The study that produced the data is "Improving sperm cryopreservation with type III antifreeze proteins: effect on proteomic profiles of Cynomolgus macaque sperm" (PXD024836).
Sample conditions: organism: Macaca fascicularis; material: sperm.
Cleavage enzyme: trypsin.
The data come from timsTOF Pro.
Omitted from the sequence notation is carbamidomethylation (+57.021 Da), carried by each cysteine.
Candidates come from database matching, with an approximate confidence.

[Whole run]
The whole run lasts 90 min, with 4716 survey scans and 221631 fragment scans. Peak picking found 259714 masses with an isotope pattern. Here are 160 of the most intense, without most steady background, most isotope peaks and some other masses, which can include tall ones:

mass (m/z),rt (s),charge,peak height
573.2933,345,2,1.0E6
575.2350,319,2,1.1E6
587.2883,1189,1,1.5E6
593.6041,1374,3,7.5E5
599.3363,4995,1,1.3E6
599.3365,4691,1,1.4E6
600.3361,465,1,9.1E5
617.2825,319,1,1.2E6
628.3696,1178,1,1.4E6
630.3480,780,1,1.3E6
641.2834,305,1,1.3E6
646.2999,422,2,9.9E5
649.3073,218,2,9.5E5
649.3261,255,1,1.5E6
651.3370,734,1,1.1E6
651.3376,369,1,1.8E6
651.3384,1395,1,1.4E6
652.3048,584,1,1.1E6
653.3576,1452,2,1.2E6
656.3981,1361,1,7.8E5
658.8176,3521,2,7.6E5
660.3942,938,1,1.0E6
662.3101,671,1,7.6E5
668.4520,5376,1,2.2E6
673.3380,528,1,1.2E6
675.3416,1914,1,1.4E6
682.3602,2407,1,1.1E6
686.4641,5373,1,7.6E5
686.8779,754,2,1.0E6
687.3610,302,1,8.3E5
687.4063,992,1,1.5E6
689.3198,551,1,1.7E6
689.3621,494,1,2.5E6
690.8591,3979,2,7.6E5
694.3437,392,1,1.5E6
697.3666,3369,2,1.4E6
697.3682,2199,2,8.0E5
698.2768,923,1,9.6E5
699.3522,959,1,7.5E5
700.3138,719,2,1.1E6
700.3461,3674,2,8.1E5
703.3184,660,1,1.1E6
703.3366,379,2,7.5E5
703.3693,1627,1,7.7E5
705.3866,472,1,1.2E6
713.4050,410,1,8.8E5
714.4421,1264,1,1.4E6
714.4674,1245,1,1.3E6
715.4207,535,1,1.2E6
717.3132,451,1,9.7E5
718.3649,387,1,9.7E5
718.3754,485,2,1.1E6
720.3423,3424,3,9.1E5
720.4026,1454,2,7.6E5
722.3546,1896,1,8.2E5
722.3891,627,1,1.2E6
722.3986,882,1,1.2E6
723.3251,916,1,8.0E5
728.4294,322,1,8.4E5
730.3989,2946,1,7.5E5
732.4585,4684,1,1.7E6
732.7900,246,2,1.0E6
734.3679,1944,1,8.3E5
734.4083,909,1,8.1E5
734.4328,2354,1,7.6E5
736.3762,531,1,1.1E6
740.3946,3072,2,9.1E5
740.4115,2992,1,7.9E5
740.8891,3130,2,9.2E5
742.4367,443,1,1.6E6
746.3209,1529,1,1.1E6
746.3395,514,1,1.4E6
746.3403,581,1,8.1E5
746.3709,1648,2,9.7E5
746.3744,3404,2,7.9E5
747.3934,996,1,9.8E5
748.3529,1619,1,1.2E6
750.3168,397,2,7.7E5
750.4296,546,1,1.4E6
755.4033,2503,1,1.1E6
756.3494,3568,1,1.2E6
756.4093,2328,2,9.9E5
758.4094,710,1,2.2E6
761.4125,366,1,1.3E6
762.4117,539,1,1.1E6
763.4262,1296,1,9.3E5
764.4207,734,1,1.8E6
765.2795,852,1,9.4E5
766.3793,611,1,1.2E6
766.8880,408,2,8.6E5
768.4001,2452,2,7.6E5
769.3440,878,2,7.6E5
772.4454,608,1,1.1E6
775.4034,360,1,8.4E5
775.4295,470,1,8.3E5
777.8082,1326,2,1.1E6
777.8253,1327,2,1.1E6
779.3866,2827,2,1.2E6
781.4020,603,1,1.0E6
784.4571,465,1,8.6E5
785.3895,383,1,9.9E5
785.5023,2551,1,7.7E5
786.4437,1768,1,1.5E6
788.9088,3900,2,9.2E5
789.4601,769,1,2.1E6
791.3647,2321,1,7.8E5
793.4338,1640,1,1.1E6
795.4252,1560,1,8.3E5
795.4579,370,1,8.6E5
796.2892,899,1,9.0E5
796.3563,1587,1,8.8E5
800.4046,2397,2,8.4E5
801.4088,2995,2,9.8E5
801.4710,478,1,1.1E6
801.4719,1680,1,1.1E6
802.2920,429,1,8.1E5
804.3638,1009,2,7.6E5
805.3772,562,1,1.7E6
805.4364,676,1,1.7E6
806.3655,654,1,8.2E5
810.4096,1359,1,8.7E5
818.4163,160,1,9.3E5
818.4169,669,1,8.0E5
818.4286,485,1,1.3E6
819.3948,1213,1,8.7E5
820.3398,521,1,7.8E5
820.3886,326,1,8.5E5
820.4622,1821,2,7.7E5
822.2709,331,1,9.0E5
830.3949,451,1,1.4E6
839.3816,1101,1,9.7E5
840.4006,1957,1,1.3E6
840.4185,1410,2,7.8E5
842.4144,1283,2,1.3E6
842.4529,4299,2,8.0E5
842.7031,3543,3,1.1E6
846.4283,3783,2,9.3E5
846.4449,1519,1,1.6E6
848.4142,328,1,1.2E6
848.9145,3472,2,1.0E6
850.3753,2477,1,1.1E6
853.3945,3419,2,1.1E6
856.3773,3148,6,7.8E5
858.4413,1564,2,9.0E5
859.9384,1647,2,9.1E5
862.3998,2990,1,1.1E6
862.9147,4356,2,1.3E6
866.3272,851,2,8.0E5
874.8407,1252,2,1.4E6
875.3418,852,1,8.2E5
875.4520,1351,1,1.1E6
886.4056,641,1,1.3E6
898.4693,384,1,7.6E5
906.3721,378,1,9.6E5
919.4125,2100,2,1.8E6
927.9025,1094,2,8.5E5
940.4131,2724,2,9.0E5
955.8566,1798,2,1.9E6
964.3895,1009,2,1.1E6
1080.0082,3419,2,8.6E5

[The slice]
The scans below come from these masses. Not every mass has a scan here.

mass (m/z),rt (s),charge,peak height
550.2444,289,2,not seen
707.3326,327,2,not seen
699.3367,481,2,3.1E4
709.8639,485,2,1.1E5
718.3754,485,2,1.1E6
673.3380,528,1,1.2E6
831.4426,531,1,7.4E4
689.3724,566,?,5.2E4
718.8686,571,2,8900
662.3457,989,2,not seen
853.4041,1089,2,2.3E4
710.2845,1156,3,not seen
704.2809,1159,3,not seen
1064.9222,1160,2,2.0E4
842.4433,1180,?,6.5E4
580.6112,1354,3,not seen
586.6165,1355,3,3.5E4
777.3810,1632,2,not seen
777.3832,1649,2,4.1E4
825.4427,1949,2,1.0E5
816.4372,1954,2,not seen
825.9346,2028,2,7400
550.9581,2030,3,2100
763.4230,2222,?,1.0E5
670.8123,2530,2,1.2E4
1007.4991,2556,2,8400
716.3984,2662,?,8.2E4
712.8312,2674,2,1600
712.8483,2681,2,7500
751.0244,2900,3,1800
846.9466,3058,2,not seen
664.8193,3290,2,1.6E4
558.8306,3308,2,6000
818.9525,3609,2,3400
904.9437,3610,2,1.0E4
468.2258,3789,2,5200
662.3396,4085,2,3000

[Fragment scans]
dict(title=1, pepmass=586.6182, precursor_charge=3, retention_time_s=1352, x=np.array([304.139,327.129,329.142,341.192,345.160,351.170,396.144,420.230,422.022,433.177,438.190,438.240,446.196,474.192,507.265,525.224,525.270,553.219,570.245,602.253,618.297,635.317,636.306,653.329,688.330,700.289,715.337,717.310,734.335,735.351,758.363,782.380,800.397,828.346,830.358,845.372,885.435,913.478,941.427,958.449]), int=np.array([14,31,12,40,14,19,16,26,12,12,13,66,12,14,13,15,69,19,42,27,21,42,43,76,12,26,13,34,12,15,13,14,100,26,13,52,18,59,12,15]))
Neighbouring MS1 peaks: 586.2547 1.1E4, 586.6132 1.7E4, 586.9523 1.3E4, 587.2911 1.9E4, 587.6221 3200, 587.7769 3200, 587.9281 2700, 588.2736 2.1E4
Assigned peaks:
- y3, 341.192
- y4-H2O, 420.230
- b4-H2O, 438.190
- y4, 438.240
- int(PDNF), 474.192
- y5-H2O, 507.265
- y5, 525.270
- b5-NH3, 553.219
- b5, 570.245
- int(PDNFQ), 602.253
- y6-H2O, 635.317
- y6-NH3, 636.306
- y6, 653.329
- b6-NH3, 700.289
- int(PDNFQL), 715.337
- b6, 717.310
- y7-H2O, 782.380
- y7, 800.397
- b7-NH3, 828.346
- b7, 845.372
- y8, 913.478
- b8-NH3, 941.427
- b8, 958.449
ID: DKPDNFQLFQSPHGK
Posterior probability: 0.99

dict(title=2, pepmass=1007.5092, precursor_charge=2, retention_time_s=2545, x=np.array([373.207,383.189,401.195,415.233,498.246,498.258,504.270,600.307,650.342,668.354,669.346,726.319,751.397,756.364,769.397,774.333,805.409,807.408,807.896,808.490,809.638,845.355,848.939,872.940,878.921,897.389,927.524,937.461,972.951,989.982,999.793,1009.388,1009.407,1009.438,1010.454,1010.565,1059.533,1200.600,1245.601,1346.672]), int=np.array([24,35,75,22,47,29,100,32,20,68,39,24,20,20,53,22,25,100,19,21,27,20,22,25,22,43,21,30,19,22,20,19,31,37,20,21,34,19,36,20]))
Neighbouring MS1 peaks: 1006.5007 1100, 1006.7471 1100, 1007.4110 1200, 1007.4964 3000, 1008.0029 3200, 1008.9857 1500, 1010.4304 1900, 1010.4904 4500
Assigned peaks:
- a4, 373.207
- b4-H2O, 383.189
- b4, 401.195
- y4-H2O, 415.233
- b5, 498.258
- y5, 504.270
- b7-H2O, 650.342
- b7, 668.354
- b8-H2O, 751.397
- b8, 769.397
- y15^2, 807.408
- b9-H2O, 937.461
- y10, 1059.533
- y11, 1245.601
- y12, 1346.672
ID: VATEPVATWQDIQAAGTQK
Posterior probability: 0.90

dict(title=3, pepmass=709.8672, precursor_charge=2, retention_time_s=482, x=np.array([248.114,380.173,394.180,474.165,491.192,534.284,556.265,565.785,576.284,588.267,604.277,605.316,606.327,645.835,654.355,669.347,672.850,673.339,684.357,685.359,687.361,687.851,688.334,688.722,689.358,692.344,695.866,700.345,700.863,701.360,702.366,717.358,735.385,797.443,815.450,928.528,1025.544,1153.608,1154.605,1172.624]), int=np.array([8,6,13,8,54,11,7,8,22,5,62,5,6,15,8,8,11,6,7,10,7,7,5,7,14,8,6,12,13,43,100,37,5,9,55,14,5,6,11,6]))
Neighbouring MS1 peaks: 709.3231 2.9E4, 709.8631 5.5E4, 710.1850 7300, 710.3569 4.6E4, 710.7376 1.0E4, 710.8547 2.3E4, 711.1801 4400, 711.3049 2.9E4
Assigned peaks:
- b3-H2O, 248.114
- b4, 394.180
- b5-NH3, 474.165
- b5, 491.192
- y6, 534.284
- b12^2, 565.785
- a6, 576.284
- b6, 604.277
- y7, 605.316
- y13^2, 645.835
- y14-NH3^2, 672.850
- y8-H2O, 684.357
- a7, 689.358
- b7-NH3, 700.345
- precursor-H2O^2, 700.863
- precursor-NH3^2, 701.360
- y8, 702.366
- b7, 717.358
- y9-H2O, 797.443
- y9, 815.450
- y10, 928.528
- y11, 1025.544
- y12, 1153.608
ID: GAHQN(-nh3)IIPASTGAAK
Posterior probability: 0.75

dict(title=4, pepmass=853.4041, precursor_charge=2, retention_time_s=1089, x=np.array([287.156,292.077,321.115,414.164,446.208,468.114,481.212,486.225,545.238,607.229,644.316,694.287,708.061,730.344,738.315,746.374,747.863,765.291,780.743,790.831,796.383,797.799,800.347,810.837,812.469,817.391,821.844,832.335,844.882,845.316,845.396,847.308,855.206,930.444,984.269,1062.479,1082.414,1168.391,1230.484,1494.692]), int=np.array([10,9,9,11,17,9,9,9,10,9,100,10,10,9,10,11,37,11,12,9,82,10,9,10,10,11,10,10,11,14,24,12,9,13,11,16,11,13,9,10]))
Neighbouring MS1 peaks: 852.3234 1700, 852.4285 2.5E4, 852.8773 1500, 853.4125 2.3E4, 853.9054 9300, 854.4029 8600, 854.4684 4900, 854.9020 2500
Assigned peaks:
- b4, 446.208
- y6, 644.316
- y13^2, 747.863
- y14^2, 796.383
ID: NPPHCLEITPPSSEK
Posterior probability: 0.90

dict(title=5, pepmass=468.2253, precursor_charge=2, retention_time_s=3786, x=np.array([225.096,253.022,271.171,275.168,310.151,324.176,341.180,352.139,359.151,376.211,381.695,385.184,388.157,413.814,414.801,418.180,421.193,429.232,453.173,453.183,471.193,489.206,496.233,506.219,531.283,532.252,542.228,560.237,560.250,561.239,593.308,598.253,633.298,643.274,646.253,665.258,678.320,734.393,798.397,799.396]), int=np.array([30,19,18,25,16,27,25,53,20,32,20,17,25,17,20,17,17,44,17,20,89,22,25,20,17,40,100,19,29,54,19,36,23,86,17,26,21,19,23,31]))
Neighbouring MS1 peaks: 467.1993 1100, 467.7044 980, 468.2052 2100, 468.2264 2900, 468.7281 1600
Assigned peaks:
- b2, 225.096
- y2, 275.168
- y3, 376.211
- b3, 388.157
- b4-H2O, 471.193
- b4, 489.206
- b5-H2O, 542.228
- b5, 560.237
- b6-H2O, 643.274
- y7, 798.397
ID: HSYTATQK
Posterior probability: 0.99

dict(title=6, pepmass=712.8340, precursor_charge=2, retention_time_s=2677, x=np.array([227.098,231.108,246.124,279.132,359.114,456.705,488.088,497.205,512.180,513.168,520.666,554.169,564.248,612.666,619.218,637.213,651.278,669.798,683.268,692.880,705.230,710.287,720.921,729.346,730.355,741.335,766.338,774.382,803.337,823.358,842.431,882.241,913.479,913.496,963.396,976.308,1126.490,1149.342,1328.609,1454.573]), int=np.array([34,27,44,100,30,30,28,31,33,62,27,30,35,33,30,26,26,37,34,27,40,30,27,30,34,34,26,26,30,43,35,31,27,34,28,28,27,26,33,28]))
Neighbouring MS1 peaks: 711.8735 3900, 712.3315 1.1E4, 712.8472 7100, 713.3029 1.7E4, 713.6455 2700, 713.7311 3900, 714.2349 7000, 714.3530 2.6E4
Assigned peaks:
- y6, 729.346
- y7, 842.431
ID: PEGPDSISFYNAK
Posterior probability: 0.60

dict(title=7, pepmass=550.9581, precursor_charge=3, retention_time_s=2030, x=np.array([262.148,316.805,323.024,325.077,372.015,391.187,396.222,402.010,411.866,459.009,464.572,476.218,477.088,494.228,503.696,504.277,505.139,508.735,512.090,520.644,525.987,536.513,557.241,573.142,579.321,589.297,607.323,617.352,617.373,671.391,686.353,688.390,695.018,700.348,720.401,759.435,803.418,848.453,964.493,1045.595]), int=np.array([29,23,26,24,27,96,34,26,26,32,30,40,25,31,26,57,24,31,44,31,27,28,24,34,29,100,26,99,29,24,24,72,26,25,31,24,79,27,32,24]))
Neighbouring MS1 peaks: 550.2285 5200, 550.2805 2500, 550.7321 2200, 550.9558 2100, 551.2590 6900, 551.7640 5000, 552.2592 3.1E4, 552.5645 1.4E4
Assigned peaks:
- y2, 262.148
- y3, 391.187
- b4-H2O, 476.218
- b4, 494.228
- y4, 504.277
- y10^2, 579.321
- b5-H2O, 589.297
- b5, 607.323
- y5, 617.352
- b12-H2O^2, 686.353
- y6, 688.390
- b6, 720.401
- y7, 803.418
- b7, 848.453
ID: EQVHLIQN(deam)AIIESR
Posterior probability: 0.99

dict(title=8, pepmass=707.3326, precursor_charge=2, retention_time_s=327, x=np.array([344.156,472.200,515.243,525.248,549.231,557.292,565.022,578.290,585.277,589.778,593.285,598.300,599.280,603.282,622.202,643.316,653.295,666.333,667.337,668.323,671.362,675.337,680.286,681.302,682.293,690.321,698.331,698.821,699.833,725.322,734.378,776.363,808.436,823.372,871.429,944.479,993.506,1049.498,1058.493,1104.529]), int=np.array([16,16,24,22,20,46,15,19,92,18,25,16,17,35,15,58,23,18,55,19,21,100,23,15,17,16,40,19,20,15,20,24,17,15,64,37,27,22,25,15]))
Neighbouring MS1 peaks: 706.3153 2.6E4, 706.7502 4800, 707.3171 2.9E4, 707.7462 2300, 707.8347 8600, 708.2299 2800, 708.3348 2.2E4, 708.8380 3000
Assigned peaks:
- b4, 472.200
- b9^2, 525.248
- y10^2, 593.285
- precursor-CH4SO^2, 675.337
- b6, 680.286
- precursor-H2O^2, 698.331
- precursor-NH3^2, 698.821
- y6, 734.378
- b7-NH3, 776.363
- y7, 871.429
- y9-CH4SO, 993.506
- b9, 1049.498
ID: EVQDAHIQQM(ox)AK
Posterior probability: 0.90

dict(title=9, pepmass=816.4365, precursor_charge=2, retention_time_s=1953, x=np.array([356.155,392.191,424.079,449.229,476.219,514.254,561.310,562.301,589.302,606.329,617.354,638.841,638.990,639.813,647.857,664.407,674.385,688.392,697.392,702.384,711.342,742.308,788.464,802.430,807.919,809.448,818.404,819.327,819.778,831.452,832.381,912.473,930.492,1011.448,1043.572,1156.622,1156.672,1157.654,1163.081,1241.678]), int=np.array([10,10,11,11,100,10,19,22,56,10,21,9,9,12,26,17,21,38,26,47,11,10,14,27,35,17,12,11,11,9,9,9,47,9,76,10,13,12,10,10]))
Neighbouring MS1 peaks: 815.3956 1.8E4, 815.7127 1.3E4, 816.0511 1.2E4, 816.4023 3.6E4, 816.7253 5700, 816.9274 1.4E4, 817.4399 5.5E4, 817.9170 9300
Assigned peaks:
- b4, 476.219
- a5, 561.310
- b5, 589.302
- y5, 617.354
- y11-NH3^2, 638.841
- a6, 674.385
- y6, 688.392
- b6, 702.384
- y7, 802.430
- precursor-NH3^2, 807.919
- y8-H2O, 912.473
- y8, 930.492
- y9, 1043.572
- b11, 1241.678
ID: (pyro)-EQVHLIQNAIIESR
Posterior probability: 0.65

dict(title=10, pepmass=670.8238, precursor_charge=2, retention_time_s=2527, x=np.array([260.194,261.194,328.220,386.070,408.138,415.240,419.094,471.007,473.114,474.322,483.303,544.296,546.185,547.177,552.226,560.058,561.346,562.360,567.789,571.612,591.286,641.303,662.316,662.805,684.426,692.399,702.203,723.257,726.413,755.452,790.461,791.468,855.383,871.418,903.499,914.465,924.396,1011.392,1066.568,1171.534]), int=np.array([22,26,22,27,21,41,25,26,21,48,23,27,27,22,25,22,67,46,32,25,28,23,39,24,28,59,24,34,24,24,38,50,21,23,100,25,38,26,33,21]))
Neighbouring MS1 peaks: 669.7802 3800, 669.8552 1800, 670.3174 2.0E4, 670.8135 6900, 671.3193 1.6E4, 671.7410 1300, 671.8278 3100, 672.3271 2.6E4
Assigned peaks:
- y2, 260.194
- y4, 474.322
- precursor-NH3^2, 662.316
- y8, 903.499
- y9, 1066.568
ID: CNYNDISTLLK
Posterior probability: 0.55

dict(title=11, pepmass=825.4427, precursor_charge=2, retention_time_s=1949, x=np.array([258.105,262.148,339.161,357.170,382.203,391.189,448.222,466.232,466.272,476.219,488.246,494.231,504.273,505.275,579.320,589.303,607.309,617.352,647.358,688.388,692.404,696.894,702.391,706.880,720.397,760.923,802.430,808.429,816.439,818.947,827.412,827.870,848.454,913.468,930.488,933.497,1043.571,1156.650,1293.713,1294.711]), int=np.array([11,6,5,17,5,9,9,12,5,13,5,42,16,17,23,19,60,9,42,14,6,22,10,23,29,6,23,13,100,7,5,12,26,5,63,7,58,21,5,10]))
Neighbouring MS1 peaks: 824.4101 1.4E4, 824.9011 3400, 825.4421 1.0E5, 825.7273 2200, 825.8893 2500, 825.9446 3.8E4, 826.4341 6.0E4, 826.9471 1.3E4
Compared with scan 7, this peptide measures about 0.98 Da lighter. The peaks in common include scan 7's b5, b6, b7, y2, y3, y4, y5 and y6. Moved by the same mass: scan 7's y7 to 802.430.
Assigned peaks:
- b2, 258.105
- y2, 262.148
- b3-H2O, 339.161
- b3, 357.170
- y3, 391.189
- a4, 466.232
- b4-H2O, 476.219
- b4, 494.231
- y4, 504.273
- a5, 579.320
- b5-H2O, 589.303
- b5, 607.309
- y5, 617.352
- y11^2, 647.358
- y6, 688.388
- a6, 692.404
- y12^2, 696.894
- b6-H2O, 702.391
- b6, 720.397
- y13^2, 760.923
- y7, 802.430
- precursor-H2O^2, 816.439
- b7, 848.454
- y8-NH3, 913.468
- y8, 930.488
- y9, 1043.571
- y10, 1156.650
- y11, 1293.713
ID: EQVHLIQNAIIESR
Posterior probability: 0.99

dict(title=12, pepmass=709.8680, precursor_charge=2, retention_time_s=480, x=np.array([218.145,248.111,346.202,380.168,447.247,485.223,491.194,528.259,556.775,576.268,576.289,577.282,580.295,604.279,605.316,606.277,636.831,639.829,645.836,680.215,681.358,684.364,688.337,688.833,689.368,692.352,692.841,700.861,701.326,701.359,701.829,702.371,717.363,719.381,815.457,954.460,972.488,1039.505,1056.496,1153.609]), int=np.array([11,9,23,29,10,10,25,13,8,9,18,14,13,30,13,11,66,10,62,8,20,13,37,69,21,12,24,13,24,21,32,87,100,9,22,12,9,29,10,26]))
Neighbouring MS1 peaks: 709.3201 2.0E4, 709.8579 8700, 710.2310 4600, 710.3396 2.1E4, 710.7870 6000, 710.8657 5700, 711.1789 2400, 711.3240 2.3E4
Assigned peaks:
- y2, 218.145
- b3-H2O, 248.111
- y4, 346.202
- y5, 447.247
- b5, 491.194
- b11-H2O^2, 528.259
- b12-H2O^2, 556.775
- b6, 604.279
- y7, 605.316
- y13-H2O^2, 636.831
- y13^2, 645.836
- y14^2, 681.358
- y8-H2O, 684.364
- a7, 689.368
- precursor-H2O^2, 700.861
- precursor-NH3^2, 701.359
- y8, 702.371
- b7, 717.363
- y9, 815.457
- b10-H2O, 954.460
- b10, 972.488
- b11-NH3, 1056.496
- y12, 1153.609
ID: GAHQN(-nh3)IIPASTGAAK
Posterior probability: 0.45
Runners-up: GAHQ(-nh3)NIIPASTGAAK, probability 0.30

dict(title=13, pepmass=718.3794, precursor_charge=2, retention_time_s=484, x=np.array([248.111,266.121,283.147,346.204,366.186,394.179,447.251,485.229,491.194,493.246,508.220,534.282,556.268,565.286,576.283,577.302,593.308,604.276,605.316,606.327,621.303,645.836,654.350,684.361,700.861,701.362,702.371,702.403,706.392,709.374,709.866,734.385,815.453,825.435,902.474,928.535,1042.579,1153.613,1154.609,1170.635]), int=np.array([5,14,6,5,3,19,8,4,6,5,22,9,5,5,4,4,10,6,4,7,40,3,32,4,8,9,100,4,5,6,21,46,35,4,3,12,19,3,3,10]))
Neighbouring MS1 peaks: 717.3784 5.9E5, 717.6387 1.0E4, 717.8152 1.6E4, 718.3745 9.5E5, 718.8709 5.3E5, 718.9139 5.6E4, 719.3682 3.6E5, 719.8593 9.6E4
Assigned peaks:
- b3-H2O, 248.111
- b3, 266.121
- y4, 346.204
- a4, 366.186
- b4, 394.179
- y5, 447.251
- int(PASTGA), 485.229
- b5-NH3, 491.194
- int(HQNI), 493.246
- b5, 508.220
- y6, 534.282
- b12-H2O^2, 565.286
- y12-NH3^2, 577.302
- a6, 593.308
- b6-NH3, 604.276
- y7, 605.316
- b6, 621.303
- y13-NH3^2, 645.836
- y13^2, 654.350
- y8-H2O, 684.361
- y8, 702.371
- a7, 706.392
- precursor-H2O^2, 709.374
- precursor-NH3^2, 709.866
- b7, 734.385
- y9, 815.453
- b9, 902.474
- y10, 928.535
- y11, 1042.579
- y12-NH3, 1153.613
- y12-NH3 iso1, 1154.609
- y12, 1170.635
ID: GAHQNIIPASTGAAK
Posterior probability: 0.99

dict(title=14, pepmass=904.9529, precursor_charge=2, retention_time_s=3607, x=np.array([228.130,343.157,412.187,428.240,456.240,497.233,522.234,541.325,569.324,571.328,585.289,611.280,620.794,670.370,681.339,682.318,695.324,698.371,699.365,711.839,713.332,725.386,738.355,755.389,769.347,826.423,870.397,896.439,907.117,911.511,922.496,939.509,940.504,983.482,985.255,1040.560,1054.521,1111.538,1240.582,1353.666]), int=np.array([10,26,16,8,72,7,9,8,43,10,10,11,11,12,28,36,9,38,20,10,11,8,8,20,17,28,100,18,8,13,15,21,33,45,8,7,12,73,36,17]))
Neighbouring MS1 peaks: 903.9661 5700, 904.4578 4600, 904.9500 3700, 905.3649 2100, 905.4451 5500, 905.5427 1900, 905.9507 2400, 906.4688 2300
Assigned peaks:
- b2, 228.130
- b3, 343.157
- y4, 412.187
- b4, 456.240
- b5, 569.324
- y6, 611.280
- y13^2, 620.794
- a6, 670.370
- b6-NH3, 681.339
- y7, 682.318
- b6, 698.371
- b7-NH3, 738.355
- b7, 755.389
- y8, 769.347
- b8, 826.423
- y9, 870.397
- precursor-NH3^2, 896.439
- a9, 911.511
- b9-NH3, 922.496
- b9, 939.509
- y10, 983.482
- b10, 1040.560
- y11, 1054.521
- y12, 1111.538
- y13, 1240.582
- y14, 1353.666
ID: NLDILEGAITSAAQQGAH
Posterior probability: 0.99

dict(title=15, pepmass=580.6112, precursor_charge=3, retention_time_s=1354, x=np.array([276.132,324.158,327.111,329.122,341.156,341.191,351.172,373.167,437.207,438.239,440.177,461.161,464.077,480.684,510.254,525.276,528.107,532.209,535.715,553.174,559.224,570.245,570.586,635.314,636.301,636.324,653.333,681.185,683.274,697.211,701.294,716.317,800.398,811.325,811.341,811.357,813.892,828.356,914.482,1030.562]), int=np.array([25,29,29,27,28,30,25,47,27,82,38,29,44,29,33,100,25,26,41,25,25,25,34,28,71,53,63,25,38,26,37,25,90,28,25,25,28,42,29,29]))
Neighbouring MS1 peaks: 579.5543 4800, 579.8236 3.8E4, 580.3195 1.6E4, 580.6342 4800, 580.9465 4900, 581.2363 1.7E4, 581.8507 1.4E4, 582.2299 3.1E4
Assigned peaks:
- b6-H2O^2, 341.156
- y3, 341.191
- y4, 438.239
- y5, 525.276
- y6-H2O, 635.314
- y6-NH3, 636.301
- y6, 653.333
- y7, 800.398
ID: D(-h2o)KPDNFQLFQSPHGK
Posterior probability: 0.15
Runners-up: DKPD(-h2o)NFQLFQSPHGK, probability 0.15

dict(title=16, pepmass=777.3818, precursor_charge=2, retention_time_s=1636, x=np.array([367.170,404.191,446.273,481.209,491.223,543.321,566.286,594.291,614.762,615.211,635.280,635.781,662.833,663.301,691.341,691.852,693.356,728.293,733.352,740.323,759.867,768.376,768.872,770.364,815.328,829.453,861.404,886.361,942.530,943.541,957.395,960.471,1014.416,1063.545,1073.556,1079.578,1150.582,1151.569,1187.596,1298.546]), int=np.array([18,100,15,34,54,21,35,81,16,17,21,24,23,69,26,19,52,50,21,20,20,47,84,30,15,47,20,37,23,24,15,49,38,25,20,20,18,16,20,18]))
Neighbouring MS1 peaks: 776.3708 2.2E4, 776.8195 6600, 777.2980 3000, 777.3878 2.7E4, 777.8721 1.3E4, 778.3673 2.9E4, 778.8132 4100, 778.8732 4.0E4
Assigned peaks:
- b4, 367.170
- y3, 404.191
- b5, 481.209
- y4, 491.223
- b6, 594.291
- y11^2, 662.833
- y12^2, 691.341
- b7, 693.356
- y6, 733.352
- precursor-H2O^2, 768.376
- precursor-NH3^2, 768.872
- y7, 861.404
- y8, 960.471
- b10, 1063.545
- y9, 1073.556
- b11, 1150.582
- y10, 1187.596
ID: ATGHNIVQELSPCK
Posterior probability: 0.99

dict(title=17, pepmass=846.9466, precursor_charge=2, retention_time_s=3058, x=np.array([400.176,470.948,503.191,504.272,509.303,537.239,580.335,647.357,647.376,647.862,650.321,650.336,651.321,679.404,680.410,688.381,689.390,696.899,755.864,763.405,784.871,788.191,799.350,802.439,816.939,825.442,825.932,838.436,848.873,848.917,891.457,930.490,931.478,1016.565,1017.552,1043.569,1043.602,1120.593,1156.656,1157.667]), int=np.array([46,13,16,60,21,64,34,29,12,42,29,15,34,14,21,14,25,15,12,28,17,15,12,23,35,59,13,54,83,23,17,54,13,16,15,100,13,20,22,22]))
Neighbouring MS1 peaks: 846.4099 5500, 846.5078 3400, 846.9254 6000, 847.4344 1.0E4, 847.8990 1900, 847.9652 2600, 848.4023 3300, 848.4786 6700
Compared with scan 11, this peptide measures about 43.01 Da heavier. Recurring here: that scan's y4, y7, y8, y9, y10 and y12^2. Shifted by that mass: that scan's b3 to 400.176, b4 to 537.239, b5 to 650.321, b6 to 763.405, b7 to 891.457.
Assigned peaks:
- b3, 400.176
- y4, 504.272
- b4, 537.239
- y11^2, 647.376
- b5, 650.321
- y12-NH3^2, 688.381
- y12^2, 696.899
- b6, 763.405
- y7, 802.439
- precursor-NH3^2, 838.436
- b7, 891.457
- y8, 930.490
- y9, 1043.569
- y10, 1156.656
- y10 iso1, 1157.667
ID: (carb)-EQVHLIQNAIIESR
Posterior probability: 0.80

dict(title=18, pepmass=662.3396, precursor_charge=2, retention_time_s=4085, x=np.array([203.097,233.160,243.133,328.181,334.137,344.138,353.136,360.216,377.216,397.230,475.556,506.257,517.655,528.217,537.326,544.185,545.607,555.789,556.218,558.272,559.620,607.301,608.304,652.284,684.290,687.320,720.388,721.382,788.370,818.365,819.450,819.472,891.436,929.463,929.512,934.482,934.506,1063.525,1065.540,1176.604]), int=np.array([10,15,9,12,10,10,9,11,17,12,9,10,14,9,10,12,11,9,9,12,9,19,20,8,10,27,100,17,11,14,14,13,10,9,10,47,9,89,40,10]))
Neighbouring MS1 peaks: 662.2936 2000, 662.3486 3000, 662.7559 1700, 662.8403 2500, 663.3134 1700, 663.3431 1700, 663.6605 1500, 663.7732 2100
Assigned peaks:
- a2, 233.160
- int(LE), 243.133
- int(DVI), 328.181
- int(EDV), 344.138
- y3, 377.216
- y4, 506.257
- y5, 607.301
- y6, 720.388
- y7, 819.450
- b8-H2O, 929.463
- y8, 934.482
- y9, 1063.525
- y10, 1176.604
ID: FLEDVITEMVK
Posterior probability: 0.99

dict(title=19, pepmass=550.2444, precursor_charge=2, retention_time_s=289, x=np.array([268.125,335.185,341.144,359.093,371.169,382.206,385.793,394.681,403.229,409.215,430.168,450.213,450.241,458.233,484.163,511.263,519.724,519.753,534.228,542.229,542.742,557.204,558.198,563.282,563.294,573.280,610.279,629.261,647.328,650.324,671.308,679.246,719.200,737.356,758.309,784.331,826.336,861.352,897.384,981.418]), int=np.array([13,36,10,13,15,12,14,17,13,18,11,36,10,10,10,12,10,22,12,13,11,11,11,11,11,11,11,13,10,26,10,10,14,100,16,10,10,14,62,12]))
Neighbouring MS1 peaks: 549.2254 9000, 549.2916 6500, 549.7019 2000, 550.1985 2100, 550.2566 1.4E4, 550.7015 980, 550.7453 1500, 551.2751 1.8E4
Assigned peaks:
- y3, 335.185
- y4, 450.213
- y5, 563.294
- y6, 650.324
- y7, 737.356
- y8, 897.384
ID: TTCSSLDTSK
Posterior probability: 0.99

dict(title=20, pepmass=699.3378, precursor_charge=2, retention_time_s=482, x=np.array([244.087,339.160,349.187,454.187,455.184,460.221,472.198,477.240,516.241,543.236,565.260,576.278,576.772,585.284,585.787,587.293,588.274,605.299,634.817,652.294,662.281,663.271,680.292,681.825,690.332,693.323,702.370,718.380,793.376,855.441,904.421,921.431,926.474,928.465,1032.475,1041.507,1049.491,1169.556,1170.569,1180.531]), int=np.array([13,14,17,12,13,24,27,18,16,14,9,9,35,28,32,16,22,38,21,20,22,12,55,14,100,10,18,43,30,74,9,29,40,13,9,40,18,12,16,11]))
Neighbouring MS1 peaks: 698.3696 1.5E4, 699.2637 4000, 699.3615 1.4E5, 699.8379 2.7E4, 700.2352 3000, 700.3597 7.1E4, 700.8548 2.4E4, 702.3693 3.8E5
Relative to scan 8, the neutral mass is about 15.99 Da lighter. Recurring here: that scan's b4, b6 and b9. Moved by the same mass, divided by the ion's charge: that scan's y6 to 718.380, y7 to 855.441, y10^2 to 585.284.
Assigned peaks:
- b3-H2O, 339.160
- y3, 349.187
- b4-H2O, 454.187
- y4-NH3, 460.221
- b4, 472.198
- y4, 477.240
- b9-H2O^2, 516.241
- b5, 543.236
- y10-H2O^2, 576.278
- y10-NH3^2, 576.772
- y10^2, 585.284
- y10^2 iso1, 585.787
- y5-NH3, 588.274
- y5, 605.299
- y11^2, 634.817
- a6, 652.294
- b6-H2O, 662.281
- b6-NH3, 663.271
- b6, 680.292
- precursor-H2O^2, 690.332
- y6, 718.380
- b7, 793.376
- y7, 855.441
- b8, 921.431
- y8, 926.474
- b9-NH3, 1032.475
- y9, 1041.507
- b9, 1049.491
- y10, 1169.556
- y10 iso1, 1170.569
- b10, 1180.531
ID: EVQDAHIQQMAK
Posterior probability: 0.99

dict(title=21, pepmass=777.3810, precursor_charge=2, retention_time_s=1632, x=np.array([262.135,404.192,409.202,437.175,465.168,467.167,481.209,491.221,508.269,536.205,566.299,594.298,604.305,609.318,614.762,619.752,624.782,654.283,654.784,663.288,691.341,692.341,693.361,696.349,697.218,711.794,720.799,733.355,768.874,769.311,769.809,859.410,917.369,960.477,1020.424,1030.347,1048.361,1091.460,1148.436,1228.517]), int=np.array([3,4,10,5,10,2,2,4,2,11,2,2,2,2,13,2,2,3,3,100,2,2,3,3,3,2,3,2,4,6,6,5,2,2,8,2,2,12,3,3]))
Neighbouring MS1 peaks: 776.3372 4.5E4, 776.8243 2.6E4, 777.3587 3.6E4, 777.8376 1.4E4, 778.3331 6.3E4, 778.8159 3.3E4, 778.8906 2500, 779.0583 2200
Same precursor as scan 16 and at about the same time. Shared peaks include that scan's b5, b6, b7, y3, y4, y6, y8 and y12^2.
Assigned peaks:
- y3, 404.192
- b5, 481.209
- y4, 491.221
- a6, 566.299
- b6, 594.298
- y5, 604.305
- y12^2, 691.341
- b7, 693.361
- y6, 733.355
- precursor-NH3^2, 768.874
- y8, 960.477
ID: ATGHNIVQELSPCK
Posterior probability: 0.90

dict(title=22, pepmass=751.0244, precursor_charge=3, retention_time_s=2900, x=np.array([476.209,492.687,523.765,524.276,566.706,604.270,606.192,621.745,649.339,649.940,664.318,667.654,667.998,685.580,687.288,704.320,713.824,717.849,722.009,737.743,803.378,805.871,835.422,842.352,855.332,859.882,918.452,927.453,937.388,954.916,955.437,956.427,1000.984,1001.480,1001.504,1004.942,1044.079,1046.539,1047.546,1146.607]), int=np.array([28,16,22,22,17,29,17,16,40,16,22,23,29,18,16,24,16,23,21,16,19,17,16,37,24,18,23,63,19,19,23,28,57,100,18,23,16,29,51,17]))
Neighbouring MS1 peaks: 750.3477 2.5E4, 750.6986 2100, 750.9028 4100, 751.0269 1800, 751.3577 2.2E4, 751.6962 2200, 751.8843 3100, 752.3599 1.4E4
Assigned peaks:
- int(PQYSLD), 704.320
- y16-H2O^2, 918.452
- y16^2, 927.453
- b8-H2O, 937.388
- b16^2, 954.916
- y17^2, 1000.984
- y17^2 iso1, 1001.480
- y9, 1046.539
ID: SYFSGFEHHIPQYSLDVPK
Posterior probability: 0.55

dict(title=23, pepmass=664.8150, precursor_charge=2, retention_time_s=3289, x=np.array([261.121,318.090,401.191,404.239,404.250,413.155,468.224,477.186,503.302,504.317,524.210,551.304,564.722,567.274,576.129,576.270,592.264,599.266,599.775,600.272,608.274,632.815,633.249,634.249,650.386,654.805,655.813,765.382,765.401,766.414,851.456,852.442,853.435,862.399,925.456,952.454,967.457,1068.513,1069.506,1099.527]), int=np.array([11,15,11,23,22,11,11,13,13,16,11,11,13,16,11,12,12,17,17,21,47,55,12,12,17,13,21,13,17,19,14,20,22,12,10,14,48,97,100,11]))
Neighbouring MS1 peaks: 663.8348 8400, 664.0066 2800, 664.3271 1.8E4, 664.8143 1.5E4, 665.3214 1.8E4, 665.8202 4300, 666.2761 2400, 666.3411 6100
Assigned peaks:
- b2, 261.121
- int(DSD), 318.090
- y4, 404.250
- y11-H2O^2, 599.266
- y11-NH3^2, 599.775
- y11-NH3^2 iso1, 600.272
- y11^2, 608.274
- precursor-CH4SO^2, 632.815
- y6, 650.386
- precursor-H2O^2, 655.813
- y7, 765.401
- y8, 852.442
- y9, 967.457
- y10, 1068.513
ID: LM(ox)TDSDFVSAVK
Posterior probability: 0.99

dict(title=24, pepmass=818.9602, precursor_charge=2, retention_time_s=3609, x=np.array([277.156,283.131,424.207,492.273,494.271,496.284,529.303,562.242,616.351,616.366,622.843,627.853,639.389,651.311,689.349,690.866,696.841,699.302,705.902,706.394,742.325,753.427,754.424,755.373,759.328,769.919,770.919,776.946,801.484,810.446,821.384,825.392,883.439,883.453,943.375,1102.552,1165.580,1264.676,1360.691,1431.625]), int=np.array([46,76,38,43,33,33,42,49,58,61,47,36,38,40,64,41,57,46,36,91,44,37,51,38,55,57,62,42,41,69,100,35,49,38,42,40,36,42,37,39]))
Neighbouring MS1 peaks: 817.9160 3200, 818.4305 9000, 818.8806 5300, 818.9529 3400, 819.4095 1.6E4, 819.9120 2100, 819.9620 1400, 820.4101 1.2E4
Assigned peaks:
- b5, 529.303
- y5, 616.366
- b11-H2O^2, 622.843
- y6, 753.427
- precursor-NH3^2, 810.446
ID: VQSITLLEHQLVEK
Posterior probability: 0.50

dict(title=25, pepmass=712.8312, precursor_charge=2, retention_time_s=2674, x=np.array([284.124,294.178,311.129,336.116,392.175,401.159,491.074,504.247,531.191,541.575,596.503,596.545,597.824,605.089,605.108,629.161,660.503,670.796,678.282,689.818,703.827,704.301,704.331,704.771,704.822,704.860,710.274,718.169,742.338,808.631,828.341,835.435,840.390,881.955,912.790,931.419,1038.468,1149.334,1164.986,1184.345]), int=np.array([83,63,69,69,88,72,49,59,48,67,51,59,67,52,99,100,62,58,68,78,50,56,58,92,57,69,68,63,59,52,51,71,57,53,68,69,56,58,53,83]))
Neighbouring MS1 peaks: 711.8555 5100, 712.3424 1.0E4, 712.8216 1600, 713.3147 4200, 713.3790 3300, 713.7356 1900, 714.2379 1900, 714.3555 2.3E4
Assigned peaks: no assignments
ID: unknown

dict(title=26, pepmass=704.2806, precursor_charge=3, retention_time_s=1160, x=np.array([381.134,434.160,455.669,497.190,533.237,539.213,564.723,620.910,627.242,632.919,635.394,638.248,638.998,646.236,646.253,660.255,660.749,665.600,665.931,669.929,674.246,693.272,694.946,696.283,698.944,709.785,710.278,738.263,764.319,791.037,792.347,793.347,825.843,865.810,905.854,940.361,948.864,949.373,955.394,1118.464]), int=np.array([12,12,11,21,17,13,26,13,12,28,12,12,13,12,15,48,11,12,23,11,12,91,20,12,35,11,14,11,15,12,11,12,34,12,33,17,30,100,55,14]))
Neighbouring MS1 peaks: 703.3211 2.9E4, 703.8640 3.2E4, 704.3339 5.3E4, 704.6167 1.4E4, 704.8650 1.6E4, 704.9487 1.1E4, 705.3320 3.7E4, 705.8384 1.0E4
Assigned peaks:
- b8^2, 455.669
- b9^2, 497.190
- y4, 533.237
- y15^3, 632.919
- b11^2, 660.255
- y5, 693.272
- b12^2, 709.785
- y6, 792.347
- y15-NH3^2, 940.361
- y15^2, 948.864
- y7, 955.394
- y8, 1118.464
ID: DVSCSHSHT(-h2o)YYVCGWDR
Posterior probability: 0.25

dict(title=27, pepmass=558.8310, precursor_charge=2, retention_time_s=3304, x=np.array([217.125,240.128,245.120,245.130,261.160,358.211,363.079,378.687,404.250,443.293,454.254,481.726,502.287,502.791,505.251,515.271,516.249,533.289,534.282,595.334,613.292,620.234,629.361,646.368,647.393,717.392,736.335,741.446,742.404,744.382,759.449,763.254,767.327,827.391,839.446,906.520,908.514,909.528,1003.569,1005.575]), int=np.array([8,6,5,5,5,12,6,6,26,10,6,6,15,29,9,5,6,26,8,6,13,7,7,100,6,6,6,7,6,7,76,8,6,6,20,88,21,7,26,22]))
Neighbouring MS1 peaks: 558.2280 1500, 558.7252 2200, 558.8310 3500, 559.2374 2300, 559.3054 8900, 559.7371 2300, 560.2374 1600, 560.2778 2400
Assigned peaks:
- b3, 358.211
- y4, 404.250
- y9^2, 502.287
- y5-H2O, 515.271
- y5, 533.289
- y6, 646.368
- y7-H2O, 741.446
- y7, 759.449
- b8-H2O, 839.446
- y8, 906.520
- y9, 1003.569
ID: IPFILEGSLK
Posterior probability: 0.99

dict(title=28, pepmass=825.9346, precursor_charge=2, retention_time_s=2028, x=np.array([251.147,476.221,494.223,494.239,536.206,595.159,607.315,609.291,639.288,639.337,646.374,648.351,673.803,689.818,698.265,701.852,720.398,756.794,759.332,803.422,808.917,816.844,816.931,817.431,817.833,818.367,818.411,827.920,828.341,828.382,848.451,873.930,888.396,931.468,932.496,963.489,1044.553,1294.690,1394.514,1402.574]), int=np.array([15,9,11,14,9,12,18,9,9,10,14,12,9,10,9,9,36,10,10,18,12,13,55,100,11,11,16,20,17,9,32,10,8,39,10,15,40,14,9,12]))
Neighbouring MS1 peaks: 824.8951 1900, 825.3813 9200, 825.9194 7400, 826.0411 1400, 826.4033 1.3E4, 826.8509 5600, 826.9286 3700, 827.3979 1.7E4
Assigned peaks:
- int(HL), 251.147
- b4-H2O, 476.221
- b4, 494.239
- b5, 607.315
- y11-NH3^2, 639.337
- b6, 720.398
- y7, 803.422
- precursor-H2O^2, 816.931
- precursor-NH3^2, 817.431
- b7, 848.451
- y8, 931.468
- b8, 963.489
- y9, 1044.553
- y11, 1294.690
ID: EQVHLIQN(deam)AIIESR
Posterior probability: 0.40

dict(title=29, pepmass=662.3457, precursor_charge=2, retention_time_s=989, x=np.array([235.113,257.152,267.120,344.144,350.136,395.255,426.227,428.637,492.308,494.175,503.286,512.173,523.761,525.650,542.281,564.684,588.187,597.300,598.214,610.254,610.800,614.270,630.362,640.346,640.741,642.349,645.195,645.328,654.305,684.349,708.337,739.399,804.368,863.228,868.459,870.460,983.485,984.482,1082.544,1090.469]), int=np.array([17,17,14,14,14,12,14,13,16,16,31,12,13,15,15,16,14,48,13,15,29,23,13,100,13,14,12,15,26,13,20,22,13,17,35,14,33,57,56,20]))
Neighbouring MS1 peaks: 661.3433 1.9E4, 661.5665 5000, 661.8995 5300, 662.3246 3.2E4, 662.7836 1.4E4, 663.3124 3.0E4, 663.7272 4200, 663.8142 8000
Assigned peaks:
- int(VDE), 344.144
- y7-NH3^2, 426.227
- y4, 503.286
- y10-NH3^2, 597.300
- y5, 640.346
- b6, 684.349
- y6, 739.399
- b7-NH3, 804.368
- y7, 868.459
- y8, 983.485
- y9, 1082.544
ID: LQVDEVHQLSR
Posterior probability: 0.99

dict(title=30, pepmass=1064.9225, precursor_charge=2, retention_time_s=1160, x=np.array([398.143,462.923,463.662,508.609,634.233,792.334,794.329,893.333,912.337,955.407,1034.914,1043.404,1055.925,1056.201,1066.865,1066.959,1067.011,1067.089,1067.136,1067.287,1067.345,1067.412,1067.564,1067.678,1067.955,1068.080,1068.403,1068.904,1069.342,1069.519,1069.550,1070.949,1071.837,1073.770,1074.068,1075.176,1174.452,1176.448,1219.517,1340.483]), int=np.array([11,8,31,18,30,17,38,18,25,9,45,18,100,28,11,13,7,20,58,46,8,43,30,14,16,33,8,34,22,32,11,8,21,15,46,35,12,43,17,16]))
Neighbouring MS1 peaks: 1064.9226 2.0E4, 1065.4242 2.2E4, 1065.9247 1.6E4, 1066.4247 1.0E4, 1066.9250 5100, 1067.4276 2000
Assigned peaks:
- y6, 792.334
- y7, 955.407
- precursor-H2O^2, 1055.925
- b10, 1174.452
- y9, 1219.517
ID: DVSCSHSHTYYVCGWDR
Posterior probability: 0.60

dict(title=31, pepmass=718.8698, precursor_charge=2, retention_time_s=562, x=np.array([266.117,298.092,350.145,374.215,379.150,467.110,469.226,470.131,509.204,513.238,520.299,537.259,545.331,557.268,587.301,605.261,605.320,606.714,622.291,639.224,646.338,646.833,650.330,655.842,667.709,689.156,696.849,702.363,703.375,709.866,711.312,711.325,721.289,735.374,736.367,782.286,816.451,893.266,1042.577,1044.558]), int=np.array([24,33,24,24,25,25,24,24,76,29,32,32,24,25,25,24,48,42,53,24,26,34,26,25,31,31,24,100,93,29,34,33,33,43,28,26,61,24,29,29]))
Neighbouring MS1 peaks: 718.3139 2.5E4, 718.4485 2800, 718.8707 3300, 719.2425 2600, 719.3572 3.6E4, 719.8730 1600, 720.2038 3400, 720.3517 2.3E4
Compared with scan 13, the neutral mass is about 0.98 Da heavier. Recurring here: that scan's b3, y7, y8 and y11. Moved by the same mass: scan 13's b5 to 509.204, b6 to 622.291, b7 to 735.374.
Assigned peaks:
- b3, 266.117
- b5, 509.204
- b11-H2O^2, 537.259
- y7-H2O, 587.301
- b6-NH3, 605.261
- y7, 605.320
- b6, 622.291
- y13-NH3^2, 646.338
- y8, 702.363
- precursor-H2O^2, 709.866
- b7, 735.374
- y11, 1042.577
ID: GAHQ(deam)NIIPASTGAAK
Posterior probability: 0.85

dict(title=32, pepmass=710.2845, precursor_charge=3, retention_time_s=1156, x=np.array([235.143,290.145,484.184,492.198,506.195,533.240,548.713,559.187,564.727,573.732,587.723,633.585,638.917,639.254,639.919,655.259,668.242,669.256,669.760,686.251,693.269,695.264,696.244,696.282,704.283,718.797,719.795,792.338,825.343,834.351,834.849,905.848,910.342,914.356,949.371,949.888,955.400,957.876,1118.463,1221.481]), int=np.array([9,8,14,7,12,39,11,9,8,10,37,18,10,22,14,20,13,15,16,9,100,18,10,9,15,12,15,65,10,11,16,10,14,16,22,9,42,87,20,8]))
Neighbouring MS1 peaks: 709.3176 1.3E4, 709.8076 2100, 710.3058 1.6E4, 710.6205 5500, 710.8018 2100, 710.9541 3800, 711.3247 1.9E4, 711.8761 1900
Assigned peaks:
- y2, 290.145
- b9^2, 506.195
- y4, 533.240
- b10^2, 587.723
- y15^3, 638.917
- y15^3 iso1, 639.254
- b6-H2O, 668.242
- b11^2, 669.256
- b11^2 iso1, 669.760
- b6, 686.251
- y5, 693.269
- precursor-H2O^3, 704.283
- b12^2, 718.797
- y6, 792.338
- y13-H2O^2, 825.343
- y13^2, 834.351
- y13^2 iso1, 834.849
- y14-NH3^2, 905.848
- b8, 910.342
- y14^2, 914.356
- y15-NH3^2, 949.371
- y7, 955.400
- y15^2, 957.876
- y8, 1118.463
ID: DVSCSHSHTYYVCGWDR
Posterior probability: 0.99

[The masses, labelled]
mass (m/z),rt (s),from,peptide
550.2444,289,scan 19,TTCSSLDTSK
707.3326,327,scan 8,EVQDAHIQQM(ox)AK
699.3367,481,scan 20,EVQDAHIQQMAK
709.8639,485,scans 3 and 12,GAHQN(-nh3)IIPASTGAAK (uncertain)
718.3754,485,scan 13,GAHQNIIPASTGAAK
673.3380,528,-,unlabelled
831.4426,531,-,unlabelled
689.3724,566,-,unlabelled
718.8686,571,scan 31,GAHQ(deam)NIIPASTGAAK
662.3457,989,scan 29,LQVDEVHQLSR
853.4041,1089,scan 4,NPPHCLEITPPSSEK
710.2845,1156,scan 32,DVSCSHSHTYYVCGWDR
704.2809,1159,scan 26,DVSCSHSHT(-h2o)YYVCGWDR (only a guess)
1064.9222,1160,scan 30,DVSCSHSHTYYVCGWDR (uncertain)
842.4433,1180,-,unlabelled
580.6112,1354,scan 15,D(-h2o)KPDNFQLFQSPHGK (only a guess)
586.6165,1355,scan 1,DKPDNFQLFQSPHGK
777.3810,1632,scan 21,ATGHNIVQELSPCK
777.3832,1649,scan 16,ATGHNIVQELSPCK
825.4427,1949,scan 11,EQVHLIQNAIIESR
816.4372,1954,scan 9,(pyro)-EQVHLIQNAIIESR (uncertain)
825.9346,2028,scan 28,EQVHLIQN(deam)AIIESR (only a guess)
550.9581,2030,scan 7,EQVHLIQN(deam)AIIESR
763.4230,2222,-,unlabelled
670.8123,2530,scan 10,CNYNDISTLLK (uncertain)
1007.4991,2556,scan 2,VATEPVATWQDIQAAGTQK
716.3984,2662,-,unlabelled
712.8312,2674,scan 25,unlabelled
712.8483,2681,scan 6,PEGPDSISFYNAK (uncertain)
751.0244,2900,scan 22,SYFSGFEHHIPQYSLDVPK (uncertain)
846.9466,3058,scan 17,(carb)-EQVHLIQNAIIESR (uncertain)
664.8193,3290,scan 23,LM(ox)TDSDFVSAVK
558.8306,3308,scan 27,IPFILEGSLK
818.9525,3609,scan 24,VQSITLLEHQLVEK (only a guess)
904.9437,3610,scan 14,NLDILEGAITSAAQQGAH
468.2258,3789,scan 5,HSYTATQK
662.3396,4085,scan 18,FLEDVITEMVK